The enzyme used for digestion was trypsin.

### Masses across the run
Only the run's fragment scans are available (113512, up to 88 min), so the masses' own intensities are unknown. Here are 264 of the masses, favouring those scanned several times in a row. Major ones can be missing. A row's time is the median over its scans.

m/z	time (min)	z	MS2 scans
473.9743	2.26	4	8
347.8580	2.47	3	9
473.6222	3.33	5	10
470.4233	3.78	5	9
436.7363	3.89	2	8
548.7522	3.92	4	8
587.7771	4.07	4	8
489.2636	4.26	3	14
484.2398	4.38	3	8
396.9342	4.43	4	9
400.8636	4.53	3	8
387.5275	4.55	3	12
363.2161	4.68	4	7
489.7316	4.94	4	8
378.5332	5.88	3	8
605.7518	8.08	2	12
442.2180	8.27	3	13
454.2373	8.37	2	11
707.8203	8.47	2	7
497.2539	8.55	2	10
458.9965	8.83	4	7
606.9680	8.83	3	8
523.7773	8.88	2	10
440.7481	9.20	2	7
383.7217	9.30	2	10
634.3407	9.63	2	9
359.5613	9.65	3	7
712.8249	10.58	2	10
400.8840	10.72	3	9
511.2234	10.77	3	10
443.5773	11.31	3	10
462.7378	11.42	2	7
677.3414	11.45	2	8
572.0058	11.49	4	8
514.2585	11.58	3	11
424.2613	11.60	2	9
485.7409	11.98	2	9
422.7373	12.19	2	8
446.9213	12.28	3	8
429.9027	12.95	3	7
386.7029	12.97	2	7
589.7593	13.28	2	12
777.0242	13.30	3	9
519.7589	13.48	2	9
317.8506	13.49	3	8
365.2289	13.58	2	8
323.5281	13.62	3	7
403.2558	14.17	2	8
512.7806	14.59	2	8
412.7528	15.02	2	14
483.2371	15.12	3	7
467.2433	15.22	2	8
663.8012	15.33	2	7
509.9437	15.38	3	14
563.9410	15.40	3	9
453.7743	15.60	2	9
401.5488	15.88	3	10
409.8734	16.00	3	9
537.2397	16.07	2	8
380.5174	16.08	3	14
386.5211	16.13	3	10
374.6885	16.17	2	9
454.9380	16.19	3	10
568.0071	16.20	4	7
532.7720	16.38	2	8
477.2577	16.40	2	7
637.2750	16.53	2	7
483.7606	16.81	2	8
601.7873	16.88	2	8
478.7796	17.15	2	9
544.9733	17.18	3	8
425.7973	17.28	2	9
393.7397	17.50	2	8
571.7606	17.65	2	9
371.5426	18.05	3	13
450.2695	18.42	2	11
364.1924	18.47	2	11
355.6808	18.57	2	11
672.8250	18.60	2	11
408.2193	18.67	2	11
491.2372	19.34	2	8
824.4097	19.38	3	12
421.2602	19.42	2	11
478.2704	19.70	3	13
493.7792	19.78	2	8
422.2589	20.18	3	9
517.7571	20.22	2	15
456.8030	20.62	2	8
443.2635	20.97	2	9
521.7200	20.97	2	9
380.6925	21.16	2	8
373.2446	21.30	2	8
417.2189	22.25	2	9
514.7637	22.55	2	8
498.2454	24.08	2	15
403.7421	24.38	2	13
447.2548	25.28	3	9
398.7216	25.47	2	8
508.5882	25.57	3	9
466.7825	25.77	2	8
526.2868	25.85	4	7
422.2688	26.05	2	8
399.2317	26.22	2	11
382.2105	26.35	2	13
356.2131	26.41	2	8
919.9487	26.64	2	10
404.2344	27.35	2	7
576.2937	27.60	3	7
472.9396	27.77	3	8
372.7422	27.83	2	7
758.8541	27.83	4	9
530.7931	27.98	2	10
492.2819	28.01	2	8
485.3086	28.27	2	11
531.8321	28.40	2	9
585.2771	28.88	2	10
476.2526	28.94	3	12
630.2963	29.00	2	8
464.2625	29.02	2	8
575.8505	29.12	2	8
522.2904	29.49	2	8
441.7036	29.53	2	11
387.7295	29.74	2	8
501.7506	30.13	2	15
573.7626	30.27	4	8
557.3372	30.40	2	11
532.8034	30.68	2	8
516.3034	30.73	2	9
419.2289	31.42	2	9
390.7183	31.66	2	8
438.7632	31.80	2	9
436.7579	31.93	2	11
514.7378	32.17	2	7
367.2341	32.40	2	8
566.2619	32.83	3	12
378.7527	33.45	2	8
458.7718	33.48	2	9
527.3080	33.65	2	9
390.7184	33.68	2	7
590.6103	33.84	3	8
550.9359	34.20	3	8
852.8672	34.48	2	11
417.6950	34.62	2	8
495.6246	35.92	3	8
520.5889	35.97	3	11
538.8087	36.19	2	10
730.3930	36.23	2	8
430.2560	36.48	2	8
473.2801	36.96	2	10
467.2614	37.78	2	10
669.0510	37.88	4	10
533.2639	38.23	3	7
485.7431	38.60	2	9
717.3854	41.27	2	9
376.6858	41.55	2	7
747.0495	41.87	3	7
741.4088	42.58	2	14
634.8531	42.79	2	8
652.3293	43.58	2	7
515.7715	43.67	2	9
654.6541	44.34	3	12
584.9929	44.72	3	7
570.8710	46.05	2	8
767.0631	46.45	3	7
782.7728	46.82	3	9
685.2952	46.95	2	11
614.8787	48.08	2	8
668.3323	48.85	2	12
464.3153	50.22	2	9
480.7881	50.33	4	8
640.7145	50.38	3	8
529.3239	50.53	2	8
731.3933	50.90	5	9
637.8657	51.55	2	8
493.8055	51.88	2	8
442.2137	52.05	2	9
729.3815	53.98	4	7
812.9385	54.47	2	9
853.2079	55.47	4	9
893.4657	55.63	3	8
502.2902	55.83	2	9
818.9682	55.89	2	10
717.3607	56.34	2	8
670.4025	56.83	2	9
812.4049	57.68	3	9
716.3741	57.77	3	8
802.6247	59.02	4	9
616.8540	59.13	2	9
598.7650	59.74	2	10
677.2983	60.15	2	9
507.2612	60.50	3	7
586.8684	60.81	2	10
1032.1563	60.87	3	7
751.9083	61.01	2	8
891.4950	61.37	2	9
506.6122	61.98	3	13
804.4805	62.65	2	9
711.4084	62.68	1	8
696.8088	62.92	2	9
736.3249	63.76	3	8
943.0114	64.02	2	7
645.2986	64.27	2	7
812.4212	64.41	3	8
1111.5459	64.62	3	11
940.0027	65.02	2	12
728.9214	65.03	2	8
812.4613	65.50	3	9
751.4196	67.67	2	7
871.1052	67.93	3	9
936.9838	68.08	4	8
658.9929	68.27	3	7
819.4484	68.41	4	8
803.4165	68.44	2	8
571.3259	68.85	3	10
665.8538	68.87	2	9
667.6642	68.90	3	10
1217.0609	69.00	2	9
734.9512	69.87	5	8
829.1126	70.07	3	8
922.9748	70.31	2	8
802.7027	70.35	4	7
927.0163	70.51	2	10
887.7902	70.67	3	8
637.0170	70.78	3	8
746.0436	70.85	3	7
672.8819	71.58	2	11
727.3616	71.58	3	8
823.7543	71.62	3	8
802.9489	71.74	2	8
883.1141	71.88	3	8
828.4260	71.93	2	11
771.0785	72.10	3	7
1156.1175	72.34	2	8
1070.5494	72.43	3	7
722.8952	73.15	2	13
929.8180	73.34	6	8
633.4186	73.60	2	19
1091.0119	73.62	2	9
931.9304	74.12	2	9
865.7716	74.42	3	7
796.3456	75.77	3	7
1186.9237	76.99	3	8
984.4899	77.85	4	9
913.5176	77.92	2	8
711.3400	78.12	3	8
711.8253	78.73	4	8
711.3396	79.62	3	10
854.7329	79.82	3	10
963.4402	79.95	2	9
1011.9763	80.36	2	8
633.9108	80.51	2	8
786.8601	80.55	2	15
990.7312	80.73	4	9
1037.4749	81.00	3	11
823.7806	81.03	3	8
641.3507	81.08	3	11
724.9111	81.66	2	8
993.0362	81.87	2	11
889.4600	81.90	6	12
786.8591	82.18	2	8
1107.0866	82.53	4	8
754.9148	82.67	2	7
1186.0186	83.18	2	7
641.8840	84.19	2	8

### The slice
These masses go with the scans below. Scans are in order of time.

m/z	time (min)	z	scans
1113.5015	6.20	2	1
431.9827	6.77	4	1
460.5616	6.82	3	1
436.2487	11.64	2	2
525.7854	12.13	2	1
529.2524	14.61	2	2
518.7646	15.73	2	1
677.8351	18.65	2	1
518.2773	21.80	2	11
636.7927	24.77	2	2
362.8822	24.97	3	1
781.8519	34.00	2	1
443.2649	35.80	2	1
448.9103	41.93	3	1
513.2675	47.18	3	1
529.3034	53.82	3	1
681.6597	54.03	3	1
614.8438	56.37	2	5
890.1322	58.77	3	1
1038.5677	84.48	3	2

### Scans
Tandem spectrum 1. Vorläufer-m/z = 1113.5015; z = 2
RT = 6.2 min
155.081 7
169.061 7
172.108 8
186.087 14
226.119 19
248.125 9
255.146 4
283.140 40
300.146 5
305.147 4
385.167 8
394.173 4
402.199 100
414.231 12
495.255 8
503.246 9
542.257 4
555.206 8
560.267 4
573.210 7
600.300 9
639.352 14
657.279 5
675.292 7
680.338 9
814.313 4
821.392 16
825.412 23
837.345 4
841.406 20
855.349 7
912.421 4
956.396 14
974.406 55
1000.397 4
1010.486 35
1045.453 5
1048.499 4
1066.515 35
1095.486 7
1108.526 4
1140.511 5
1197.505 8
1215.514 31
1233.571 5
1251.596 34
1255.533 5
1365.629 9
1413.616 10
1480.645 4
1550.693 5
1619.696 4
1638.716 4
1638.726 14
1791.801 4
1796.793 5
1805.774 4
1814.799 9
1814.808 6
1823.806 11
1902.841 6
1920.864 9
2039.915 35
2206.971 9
Peak labels: none made
Top hit: not identified

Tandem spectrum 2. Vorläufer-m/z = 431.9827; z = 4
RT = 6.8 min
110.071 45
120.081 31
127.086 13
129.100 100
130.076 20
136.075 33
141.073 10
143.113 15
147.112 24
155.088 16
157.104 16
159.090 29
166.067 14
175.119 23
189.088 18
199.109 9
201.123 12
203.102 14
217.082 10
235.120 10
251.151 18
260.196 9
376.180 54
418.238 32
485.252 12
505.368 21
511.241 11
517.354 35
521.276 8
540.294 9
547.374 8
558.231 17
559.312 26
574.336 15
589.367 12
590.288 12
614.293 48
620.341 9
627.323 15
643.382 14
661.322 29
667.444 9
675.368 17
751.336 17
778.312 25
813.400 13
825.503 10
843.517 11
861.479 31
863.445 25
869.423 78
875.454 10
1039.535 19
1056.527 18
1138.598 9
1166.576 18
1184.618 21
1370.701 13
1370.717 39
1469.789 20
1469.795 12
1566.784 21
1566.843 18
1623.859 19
Peak labels: y1 +R 175.119, y4 +HVE 540.294, y5 +S 627.323, y6 +W 813.400, y8 +DK 1056.527, y9 +K 1184.618, y11 +SV 1370.717, y12 +V 1469.789, y13 +P 1566.843, y14 +G 1623.859, Imm-H 110.071, Imm-W 159.090
Top hit: TGPVSVKDKWSHVER [high]

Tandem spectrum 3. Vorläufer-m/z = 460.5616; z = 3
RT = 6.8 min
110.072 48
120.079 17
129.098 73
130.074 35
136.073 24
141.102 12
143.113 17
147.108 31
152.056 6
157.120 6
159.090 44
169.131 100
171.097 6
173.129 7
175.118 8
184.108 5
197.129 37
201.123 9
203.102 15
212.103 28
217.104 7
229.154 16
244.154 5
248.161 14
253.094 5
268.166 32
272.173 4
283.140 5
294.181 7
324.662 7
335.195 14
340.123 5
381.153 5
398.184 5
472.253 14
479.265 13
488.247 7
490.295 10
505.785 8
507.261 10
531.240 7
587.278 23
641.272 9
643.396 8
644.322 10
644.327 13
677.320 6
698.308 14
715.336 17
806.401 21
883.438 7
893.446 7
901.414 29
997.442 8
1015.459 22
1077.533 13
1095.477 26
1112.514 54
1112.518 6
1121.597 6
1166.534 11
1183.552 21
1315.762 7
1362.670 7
Peak labels: y2 +TK 248.161, y3 +S 335.195, y4 +H 472.253, y5 +D 587.278, y6 +Q 715.336, y7 +W 901.414, y8 +N 1015.459, y9 +P 1112.514, y10 +A 1183.552, b2 +PV 197.129, b3 +A 268.166, b5 +PN 479.265, y6-NH3 698.308, y8-H2O 997.442, y9-NH3 1095.477, y10-NH3 1166.534, a2 169.131, internal-PN-CO 184.108, internal-PN 212.103, internal-DH 253.094, internal-APN 283.140, internal-DHS 340.123, internal-QDH 381.153, internal-PNW 398.184, internal-PNWQD 641.272, Imm-H 110.072, Imm-W 159.090
Top hit: PVAPNWQDHSTK [high]

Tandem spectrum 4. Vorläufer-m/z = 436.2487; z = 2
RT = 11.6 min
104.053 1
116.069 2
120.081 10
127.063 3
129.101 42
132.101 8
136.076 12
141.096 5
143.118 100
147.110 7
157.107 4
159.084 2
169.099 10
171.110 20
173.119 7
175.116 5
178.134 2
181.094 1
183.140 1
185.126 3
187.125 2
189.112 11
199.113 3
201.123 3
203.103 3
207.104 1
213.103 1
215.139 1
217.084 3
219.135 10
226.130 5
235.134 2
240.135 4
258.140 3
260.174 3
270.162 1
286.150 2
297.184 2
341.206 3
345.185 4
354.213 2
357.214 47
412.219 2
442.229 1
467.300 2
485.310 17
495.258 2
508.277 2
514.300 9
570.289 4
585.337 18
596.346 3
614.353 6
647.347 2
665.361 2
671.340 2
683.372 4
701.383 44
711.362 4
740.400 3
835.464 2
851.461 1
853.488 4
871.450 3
Peak labels: y1 +L 132.101, y4 +PAG 357.214, y5 +K 485.310, y6 +E 614.353, y7 +S 701.383, b2 +GL 171.110, b3 +S 258.140, b7 683.372, b8 +G 740.400, y6-H2O 596.346, b3-H2O 240.135, b7-H2O 665.361, a2 143.118, internal-LS 201.123, internal-KPAG 354.213, internal-SEKP 442.229
Top hit: GLSEKPAGL [high]

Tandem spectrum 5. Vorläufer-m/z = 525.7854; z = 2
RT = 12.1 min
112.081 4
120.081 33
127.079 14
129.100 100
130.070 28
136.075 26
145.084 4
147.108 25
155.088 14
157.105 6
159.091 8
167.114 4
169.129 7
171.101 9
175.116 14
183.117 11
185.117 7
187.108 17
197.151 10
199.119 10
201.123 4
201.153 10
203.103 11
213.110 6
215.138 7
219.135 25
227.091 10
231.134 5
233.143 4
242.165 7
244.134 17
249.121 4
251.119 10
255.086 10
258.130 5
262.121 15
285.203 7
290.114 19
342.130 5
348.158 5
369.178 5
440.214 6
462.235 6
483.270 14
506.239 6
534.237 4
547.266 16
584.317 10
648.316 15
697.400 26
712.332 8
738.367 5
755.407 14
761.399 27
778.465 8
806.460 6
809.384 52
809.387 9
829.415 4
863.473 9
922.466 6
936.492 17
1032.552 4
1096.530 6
Peak labels: y3 +WEK 462.235, y5 +SY 712.332, y6 +P 809.384, y7 +L 922.466, y5-NH3++ 348.158, Imm-Y 136.075, Imm-W 159.091
Top hit: KLPSYWEK [fairly high]

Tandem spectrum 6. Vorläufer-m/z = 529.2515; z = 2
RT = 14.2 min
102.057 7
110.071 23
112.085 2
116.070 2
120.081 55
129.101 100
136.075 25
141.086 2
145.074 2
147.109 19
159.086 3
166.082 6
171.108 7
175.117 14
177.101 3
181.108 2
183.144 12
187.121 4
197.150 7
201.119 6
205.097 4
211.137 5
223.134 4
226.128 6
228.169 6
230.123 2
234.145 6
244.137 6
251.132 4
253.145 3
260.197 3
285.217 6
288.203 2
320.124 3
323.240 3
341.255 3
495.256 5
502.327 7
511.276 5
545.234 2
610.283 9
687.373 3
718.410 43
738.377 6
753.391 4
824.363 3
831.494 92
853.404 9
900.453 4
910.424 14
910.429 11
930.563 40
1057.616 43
Peak labels: y2 +SK 234.145, y4 +FN 495.256, y5 +D 610.283, y6 +K 738.377, y7 +D 853.404, y8 +G 910.429, b2 +FG 205.097, b3 +D 320.124, b7 824.363, y1-H2O 129.101, b5-H2O 545.234, a2 177.101, Imm-F 120.081
Top hit: FGDKDFNSK [fairly high]

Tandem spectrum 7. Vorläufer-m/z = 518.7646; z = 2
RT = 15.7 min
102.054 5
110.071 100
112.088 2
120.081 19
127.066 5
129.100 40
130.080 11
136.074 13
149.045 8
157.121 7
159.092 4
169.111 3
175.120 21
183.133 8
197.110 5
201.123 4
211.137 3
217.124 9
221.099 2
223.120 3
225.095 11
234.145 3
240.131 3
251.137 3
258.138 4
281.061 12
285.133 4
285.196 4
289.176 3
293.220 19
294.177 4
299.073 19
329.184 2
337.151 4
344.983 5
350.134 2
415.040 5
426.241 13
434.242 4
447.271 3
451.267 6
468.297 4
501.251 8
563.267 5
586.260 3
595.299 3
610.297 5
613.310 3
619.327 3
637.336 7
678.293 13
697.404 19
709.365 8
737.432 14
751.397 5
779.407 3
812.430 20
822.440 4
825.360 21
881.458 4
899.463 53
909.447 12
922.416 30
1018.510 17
Peak labels: y1 +R 175.120, y3 +YL 451.267, y5 +FV 697.404, y6 +D 812.430, y7 +S 899.463, b2 +HS 225.095, b5 +DFV 586.260, y3-NH3 434.242, y7-H2O 881.458, internal-SDF 350.134, Imm-H 110.071, Imm-R-NH3 112.088, Imm-F 120.081, Imm-Y 136.074
Top hit: HSDFVYLR [high]

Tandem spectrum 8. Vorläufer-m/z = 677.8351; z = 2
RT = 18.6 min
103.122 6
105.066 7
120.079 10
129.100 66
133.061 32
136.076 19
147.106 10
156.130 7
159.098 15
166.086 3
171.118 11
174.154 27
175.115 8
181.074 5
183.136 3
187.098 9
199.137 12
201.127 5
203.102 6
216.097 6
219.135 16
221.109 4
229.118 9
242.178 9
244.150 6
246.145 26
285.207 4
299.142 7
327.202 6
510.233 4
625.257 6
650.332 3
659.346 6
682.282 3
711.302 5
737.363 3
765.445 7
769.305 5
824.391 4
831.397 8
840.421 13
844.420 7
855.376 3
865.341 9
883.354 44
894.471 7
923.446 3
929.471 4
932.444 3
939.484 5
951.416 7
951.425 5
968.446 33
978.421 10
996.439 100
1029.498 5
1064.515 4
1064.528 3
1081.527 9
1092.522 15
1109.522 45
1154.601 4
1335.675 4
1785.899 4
Peak labels: y1 +N 133.061, y2 +I 246.145, b5 510.233, b6 +D 625.257, b7 +G 682.282, b8 +S 769.305, b9 +N 883.354, b10 +L 996.439, b11 +I 1109.522, y2-NH3 229.118, b9-H2O 865.341, b10-H2O 978.421, a10 968.446, a11 1081.527
Top hit: GEVSHDGSNLIIN [high]

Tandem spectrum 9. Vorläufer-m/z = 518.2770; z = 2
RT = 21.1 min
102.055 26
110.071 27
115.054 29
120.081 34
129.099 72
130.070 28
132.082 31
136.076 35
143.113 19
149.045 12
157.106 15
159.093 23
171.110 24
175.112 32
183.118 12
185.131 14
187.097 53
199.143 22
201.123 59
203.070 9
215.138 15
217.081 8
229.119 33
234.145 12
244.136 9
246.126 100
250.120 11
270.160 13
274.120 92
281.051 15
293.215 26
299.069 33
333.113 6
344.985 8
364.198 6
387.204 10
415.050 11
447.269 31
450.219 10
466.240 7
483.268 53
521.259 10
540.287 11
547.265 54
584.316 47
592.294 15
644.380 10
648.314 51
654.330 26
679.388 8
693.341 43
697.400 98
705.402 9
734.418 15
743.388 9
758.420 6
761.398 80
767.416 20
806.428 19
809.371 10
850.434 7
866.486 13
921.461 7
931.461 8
Peak labels: y2 +SK 234.145, y5 +DSR 592.294, y6 +T 693.341, y7 +L 806.428, y8 +D 921.461, b2 +LD 229.119, a2 201.123
Top hit: LDLTDSRSK picked at isotope +1 [medium]

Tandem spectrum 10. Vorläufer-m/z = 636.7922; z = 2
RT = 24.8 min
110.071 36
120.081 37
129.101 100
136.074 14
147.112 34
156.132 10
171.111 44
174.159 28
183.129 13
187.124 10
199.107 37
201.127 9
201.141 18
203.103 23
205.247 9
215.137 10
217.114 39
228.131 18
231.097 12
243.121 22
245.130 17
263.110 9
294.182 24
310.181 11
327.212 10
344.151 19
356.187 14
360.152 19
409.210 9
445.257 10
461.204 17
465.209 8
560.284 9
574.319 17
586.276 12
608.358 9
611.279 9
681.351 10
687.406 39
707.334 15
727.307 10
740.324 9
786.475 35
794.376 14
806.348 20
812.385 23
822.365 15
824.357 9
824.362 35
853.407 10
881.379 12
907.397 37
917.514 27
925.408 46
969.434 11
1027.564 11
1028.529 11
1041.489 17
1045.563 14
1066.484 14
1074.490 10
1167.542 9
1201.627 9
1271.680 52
Peak labels: y5 586.276, y7 +PE 812.385, y9 +FD 1074.490, b2 +TP 199.107, b4 +FD 461.204, b7 +PEH 824.357, b8 +T 925.408, b10 +IE 1167.542, y7-H2O 794.376, b7-H2O 806.348, b8-H2O 907.397, a2 171.111, internal-PEHT 465.209, internal-PEHTIE 707.334, Imm-H 110.071, Imm-F 120.081
Top hit: TPFDPEHTIES [high]

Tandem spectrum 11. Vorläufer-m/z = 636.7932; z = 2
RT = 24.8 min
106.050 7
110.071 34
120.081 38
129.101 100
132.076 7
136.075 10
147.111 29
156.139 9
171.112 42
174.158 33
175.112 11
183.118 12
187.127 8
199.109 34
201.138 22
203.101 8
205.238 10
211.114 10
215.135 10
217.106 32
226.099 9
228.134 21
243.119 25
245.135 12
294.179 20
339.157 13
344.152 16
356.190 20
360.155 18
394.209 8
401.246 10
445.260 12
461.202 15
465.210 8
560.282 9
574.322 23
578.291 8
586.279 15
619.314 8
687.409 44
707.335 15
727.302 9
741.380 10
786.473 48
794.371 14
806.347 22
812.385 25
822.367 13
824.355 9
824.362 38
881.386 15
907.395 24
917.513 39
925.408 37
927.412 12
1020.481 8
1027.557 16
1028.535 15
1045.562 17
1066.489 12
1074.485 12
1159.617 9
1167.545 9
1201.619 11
The same precursor as scan 10 and at about the same time. The peaks in common include scan 10's b2, b4, b7, b8, b10, y5, y7 and y9.
Peak labels: y1 +S 106.050, y5 586.279, y7 +PE 812.385, y8 +D 927.412, y9 +F 1074.485, b2 +TP 199.109, b4 +FD 461.202, b7 +PEH 824.355, b8 +T 925.408, b10 +IE 1167.545, y7-H2O 794.371, b7-H2O 806.347, b8-H2O 907.395, b9-H2O 1020.481, a2 171.112, internal-PFD 360.155, internal-PEHT 465.210, internal-PEHTIE 707.335, Imm-H 110.071, Imm-F 120.081
Top hit: TPFDPEHTIES [high]

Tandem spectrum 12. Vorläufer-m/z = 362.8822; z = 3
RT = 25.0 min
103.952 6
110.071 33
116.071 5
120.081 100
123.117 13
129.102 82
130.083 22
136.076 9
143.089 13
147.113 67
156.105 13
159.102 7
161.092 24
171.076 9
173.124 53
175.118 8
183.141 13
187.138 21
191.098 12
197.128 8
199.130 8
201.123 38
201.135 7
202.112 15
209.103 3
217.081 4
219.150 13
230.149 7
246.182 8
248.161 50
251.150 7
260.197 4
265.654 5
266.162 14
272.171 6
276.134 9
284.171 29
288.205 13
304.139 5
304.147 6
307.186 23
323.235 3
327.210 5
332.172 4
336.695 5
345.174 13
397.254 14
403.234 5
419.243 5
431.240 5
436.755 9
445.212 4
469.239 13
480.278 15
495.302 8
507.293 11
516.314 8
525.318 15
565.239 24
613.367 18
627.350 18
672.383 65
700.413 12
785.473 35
Peak labels: y1 +K 147.113, y2 +H 284.171, y3 +I 397.254, y3++ 199.130, y4 +Q 525.318, y5 +F 672.383, y5++ 336.695, y6 +L 785.473, y7++ +S 436.755, y1-H2O 129.102, y2-H2O 266.162, b2-H2O 197.128, Imm-H 110.071, Imm-F 120.081
Top hit: ITSLFQIHK [high]

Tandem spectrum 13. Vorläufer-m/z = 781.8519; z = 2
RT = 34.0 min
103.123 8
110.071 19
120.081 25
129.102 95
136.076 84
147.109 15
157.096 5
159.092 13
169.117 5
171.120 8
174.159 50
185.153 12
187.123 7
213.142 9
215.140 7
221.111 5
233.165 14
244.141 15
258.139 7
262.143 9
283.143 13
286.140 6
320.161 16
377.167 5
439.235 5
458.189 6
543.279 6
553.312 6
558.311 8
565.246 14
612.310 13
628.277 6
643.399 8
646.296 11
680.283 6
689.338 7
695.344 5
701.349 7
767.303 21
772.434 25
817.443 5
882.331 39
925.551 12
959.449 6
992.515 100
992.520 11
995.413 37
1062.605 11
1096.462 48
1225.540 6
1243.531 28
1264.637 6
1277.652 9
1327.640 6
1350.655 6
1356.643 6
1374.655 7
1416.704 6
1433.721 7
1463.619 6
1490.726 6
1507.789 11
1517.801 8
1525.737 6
Peak labels: y2 +DK 262.143, y3 +D 377.167, y5 +ST 565.246, y7 +SD 767.303, y8 +D 882.331, y9 +L 995.413, y10 +T 1096.462, y11 +F 1243.531, y13 +GY 1463.619, b2 +VG 157.096, b3 +Y 320.161, a2 129.102, internal-TL 215.140, Imm-F 120.081, Imm-Y 136.076
Top hit: VGYFTLDSDSTDDK [fairly high]

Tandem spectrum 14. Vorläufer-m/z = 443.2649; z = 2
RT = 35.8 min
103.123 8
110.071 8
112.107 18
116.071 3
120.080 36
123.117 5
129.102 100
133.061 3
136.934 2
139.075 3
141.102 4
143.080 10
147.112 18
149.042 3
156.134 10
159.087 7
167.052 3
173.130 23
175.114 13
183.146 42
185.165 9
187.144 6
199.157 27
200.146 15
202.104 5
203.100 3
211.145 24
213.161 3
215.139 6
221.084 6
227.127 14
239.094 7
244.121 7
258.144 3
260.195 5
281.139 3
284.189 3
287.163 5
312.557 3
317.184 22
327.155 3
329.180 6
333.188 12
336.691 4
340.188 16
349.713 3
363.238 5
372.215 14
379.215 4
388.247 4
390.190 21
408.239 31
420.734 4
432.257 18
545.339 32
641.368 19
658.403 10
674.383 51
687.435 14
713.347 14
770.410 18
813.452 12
Peak labels: y1 +K 147.112, y3 +ER 432.257, y4 +L 545.339, y5 +E 674.383, b2 +IP 211.145, b3 +E 340.188, y1-H2O 129.102, y5-NH3++ 329.180, a2 183.146
Top hit: IPELERK picked at isotope +1 [medium]

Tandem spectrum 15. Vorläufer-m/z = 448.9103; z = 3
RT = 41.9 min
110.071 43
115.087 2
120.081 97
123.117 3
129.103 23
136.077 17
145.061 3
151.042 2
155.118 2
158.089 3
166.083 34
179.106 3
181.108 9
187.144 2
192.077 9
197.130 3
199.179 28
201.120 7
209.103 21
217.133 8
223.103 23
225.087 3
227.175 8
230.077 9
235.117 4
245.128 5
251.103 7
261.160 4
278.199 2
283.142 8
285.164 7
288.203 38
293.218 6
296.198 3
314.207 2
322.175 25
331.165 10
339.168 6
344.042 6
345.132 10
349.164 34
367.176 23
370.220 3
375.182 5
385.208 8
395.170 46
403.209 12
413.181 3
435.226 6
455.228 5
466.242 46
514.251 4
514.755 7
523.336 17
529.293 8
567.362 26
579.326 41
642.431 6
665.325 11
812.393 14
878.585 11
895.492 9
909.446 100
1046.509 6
Peak labels: y2 +LR 288.203, y5 +FDD 665.325, y6 +F 812.393, y7 +P 909.446, y7++ 455.228, y8 +H 1046.509, b2 +IL 227.175, y8-H2O++ 514.755, a2 199.179, Imm-H 110.071, Imm-F 120.081
Top hit: ILAHPFFDDLR picked at isotope +1 [high]

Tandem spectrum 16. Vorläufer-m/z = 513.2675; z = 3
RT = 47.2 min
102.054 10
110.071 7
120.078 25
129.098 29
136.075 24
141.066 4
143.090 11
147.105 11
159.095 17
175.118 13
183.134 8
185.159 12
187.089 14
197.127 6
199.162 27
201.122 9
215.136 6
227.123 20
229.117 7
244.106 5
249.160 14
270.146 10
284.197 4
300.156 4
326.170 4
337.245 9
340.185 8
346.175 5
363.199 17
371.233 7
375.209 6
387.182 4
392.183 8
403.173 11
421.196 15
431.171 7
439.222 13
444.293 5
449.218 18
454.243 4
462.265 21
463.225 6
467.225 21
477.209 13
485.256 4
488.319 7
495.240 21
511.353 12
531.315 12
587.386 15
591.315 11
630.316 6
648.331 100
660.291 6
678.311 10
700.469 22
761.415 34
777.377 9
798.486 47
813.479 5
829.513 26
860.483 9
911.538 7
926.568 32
Peak labels: y1 +R 175.118, y3 +ST 363.199, y4 +V 462.265, y5 +E 591.315, y6 +G 648.331, y7 +L 761.415, y8 +V 860.483, b3 +YLD 392.183, b4 +A 463.225, b6 +SQ 678.311, b7 +V 777.377, y3-NH3 346.175, y6-H2O 630.316, b6-H2O 660.291, a2 249.160, internal-LDA 300.156, Imm-E 102.054, Imm-Y 136.075
Top hit: YLDASQVLGEVSTR [high]
Probably mixed in: VPEIVLSLR (2+), giving b2 197.127, b3 326.170, y4 488.319, y5 587.386, y6 700.469, y7 829.513, y8 926.568

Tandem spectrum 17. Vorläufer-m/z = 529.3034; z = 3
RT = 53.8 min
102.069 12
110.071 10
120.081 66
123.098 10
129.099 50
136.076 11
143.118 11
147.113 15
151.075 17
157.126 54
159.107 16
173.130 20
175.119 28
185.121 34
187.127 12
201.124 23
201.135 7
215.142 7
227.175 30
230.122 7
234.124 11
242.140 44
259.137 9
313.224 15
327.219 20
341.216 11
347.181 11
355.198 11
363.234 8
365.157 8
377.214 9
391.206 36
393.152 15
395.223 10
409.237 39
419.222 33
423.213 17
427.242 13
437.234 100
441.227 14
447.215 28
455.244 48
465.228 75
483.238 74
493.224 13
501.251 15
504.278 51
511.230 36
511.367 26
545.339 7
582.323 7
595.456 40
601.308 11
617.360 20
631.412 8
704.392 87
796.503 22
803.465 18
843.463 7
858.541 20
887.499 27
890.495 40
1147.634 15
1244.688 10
Peak labels: y1 +R 175.119, y4 +ISE 504.278, y5 +L 617.360, y6 +S 704.392, y7 +V 803.465, y8 +S 890.495, y11 +SGL 1147.634, y12 +P 1244.688, b4 341.216, b7 +PSG 582.323, y8-NH3++ 437.234, a4 313.224, internal-PSGL 355.198
Top hit: ALGVPSGLSVSLISER picked at isotope +1 [high]

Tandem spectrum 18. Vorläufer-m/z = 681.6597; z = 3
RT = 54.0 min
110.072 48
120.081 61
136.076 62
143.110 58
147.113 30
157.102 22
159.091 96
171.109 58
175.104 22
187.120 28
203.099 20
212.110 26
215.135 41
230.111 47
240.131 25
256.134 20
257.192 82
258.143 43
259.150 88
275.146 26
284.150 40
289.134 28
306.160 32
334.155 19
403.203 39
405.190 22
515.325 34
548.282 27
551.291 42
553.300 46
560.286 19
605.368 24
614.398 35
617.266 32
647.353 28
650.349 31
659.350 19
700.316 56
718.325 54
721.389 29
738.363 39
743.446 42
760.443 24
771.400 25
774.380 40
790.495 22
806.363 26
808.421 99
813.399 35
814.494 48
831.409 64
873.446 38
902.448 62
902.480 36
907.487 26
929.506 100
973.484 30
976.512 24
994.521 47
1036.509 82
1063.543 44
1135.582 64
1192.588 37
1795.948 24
Peak labels: y1 +K 147.113, y4 +YHT 548.282, y5 +V 647.353, y6 +I 760.443, y8 +TD 976.512, y9 +S 1063.543, y10 +E 1192.588, y12++ +PW 738.363, b2 +WF 334.155, b3 +A 405.190, a2 306.160, Imm-H 110.072, Imm-F 120.081, Imm-Y 136.076, Imm-W 159.091
Top hit: WFAYPWESTDIVYHTK [high]

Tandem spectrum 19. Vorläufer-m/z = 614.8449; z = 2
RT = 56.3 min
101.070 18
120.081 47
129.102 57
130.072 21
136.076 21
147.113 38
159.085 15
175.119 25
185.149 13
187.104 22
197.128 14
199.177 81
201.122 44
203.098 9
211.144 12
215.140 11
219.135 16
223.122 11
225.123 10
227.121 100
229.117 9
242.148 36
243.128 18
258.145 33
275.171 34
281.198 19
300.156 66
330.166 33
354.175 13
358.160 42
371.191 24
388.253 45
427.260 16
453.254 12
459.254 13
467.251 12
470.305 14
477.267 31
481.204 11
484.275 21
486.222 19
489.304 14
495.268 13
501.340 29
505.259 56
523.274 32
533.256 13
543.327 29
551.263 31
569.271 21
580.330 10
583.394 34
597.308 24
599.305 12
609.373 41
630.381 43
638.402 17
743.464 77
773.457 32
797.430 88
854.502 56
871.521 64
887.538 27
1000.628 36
Peak labels: y1 +K 147.113, y2 +Q 275.171, y3 +L 388.253, y4 +I 501.340, y5 +E 630.381, y6 +L 743.464, y7 +Q 871.521, b3 +(+42.01)-SDI 358.160, b4 +Q 486.222, b5 +L 599.305, y1-H2O 129.102, y2-NH3 258.145, y7-NH3 854.502, y7-H2O++ 427.260, a3 330.166, internal-QLE 371.191, internal-IQLE 484.275, Imm-Q 101.070
Top hit: (+42.01)-SDIQLEILQK [high]

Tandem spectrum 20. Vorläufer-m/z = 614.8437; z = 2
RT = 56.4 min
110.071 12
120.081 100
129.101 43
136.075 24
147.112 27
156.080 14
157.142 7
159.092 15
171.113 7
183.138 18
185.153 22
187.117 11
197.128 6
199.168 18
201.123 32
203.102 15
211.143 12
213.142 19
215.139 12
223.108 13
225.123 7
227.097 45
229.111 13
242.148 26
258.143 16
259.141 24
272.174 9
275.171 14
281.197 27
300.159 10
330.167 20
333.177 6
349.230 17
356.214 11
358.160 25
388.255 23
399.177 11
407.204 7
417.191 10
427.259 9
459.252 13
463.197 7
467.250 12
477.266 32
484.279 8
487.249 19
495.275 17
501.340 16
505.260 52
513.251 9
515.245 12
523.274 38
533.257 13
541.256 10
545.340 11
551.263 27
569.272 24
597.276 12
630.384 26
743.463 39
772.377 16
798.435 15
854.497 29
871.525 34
The same precursor as scan 19 and at about the same time. The peaks in common include scan 19's b3, y1, y2, y3, y4, y5, y6 and y7.
Peak labels: y1 +K 147.112, y2 +Q 275.171, y3 +L 388.255, y4 +I 501.340, y5 +E 630.384, y6 +L 743.463, y7 +Q 871.525, b3 +(+42.01)-SDI 358.160, y1-H2O 129.101, y2-NH3 258.143, y7-NH3 854.497, y7-H2O++ 427.259, a3 330.167, internal-IQLE 484.279
Top hit: (+42.01)-SDIQLEILQK [high]

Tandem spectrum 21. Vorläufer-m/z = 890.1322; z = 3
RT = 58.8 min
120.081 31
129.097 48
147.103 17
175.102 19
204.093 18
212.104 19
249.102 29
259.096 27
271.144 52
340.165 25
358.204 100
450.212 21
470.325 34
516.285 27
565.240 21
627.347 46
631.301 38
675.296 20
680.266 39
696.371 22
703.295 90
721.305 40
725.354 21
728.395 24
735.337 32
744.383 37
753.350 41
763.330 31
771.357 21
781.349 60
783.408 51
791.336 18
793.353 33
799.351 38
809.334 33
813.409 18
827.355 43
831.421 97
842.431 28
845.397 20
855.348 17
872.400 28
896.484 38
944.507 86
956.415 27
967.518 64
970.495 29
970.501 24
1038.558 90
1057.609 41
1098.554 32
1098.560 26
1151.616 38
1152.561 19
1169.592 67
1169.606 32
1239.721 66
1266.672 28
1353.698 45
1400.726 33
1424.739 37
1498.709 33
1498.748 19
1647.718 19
Peak labels: y3 +PNK 358.204, y5 +GT 516.285, y6 +D 631.301, y7 +L 744.383, y8 +S 831.421, y9 +L 944.507, y13 1400.726, b6 627.347, b7 +T 728.395, b8 +N 842.431, b9 +Q 970.495, b10 +Q 1098.554, b11 +A 1169.592, b14 +VDD 1498.709, y8-H2O 813.409, b11-NH3 1152.561
Top hit: KANVDVTNQQAVDDLLLSLDGTPNK [high]

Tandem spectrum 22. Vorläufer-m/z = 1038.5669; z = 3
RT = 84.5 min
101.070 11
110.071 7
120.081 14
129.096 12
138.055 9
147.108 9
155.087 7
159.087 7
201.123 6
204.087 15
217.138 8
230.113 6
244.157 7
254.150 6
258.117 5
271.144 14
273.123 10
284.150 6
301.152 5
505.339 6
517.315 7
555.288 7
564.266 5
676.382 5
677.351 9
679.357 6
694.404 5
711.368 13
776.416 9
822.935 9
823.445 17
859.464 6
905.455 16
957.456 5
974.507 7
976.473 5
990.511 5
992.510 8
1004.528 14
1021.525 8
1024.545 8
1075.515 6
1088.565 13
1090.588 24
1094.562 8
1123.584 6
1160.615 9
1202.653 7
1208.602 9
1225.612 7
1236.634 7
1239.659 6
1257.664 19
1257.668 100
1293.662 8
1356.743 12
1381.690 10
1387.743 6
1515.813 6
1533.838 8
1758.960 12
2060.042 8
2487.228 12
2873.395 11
Peak labels: y6 564.266, y7 +L 677.351, y8 +V 776.416, y9 +E 905.455, y10 +V 1004.528, y12 +GV 1160.615, y13 +P 1257.668, y14 +V 1356.743, b3 +SGQ 273.123, b11 1090.588, b14 +PTV 1387.743, b16++ +EQ 822.935, y13-H2O 1239.659, b10-NH3 974.507, internal-VPG 254.150, Imm-Q 101.070, Imm-H 110.071
Top hit: SGQIGILANHVPTVEQLVPGVVEVLEGSGSK [fairly high]

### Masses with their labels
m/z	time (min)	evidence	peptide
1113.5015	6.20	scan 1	unlabelled
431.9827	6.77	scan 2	TGPVSVKDKWSHVER
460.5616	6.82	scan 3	PVAPNWQDHSTK
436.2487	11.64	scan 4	GLSEKPAGL
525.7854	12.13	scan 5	KLPSYWEK
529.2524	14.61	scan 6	FGDKDFNSK
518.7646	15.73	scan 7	HSDFVYLR
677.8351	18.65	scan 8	GEVSHDGSNLIIN
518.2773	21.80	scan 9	LDLTDSRSK picked at isotope +1 (uncertain)
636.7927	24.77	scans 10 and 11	TPFDPEHTIES
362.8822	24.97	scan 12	ITSLFQIHK
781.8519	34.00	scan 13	VGYFTLDSDSTDDK
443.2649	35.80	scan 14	IPELERK picked at isotope +1 (uncertain)
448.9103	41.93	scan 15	ILAHPFFDDLR picked at isotope +1
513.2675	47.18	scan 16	YLDASQVLGEVSTR
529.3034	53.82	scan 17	ALGVPSGLSVSLISER picked at isotope +1
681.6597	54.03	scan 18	WFAYPWESTDIVYHTK
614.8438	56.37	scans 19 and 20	(+42.01)-SDIQLEILQK
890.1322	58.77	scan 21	KANVDVTNQQAVDDLLLSLDGTPNK
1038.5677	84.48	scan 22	SGQIGILANHVPTVEQLVPGVVEVLEGSGSK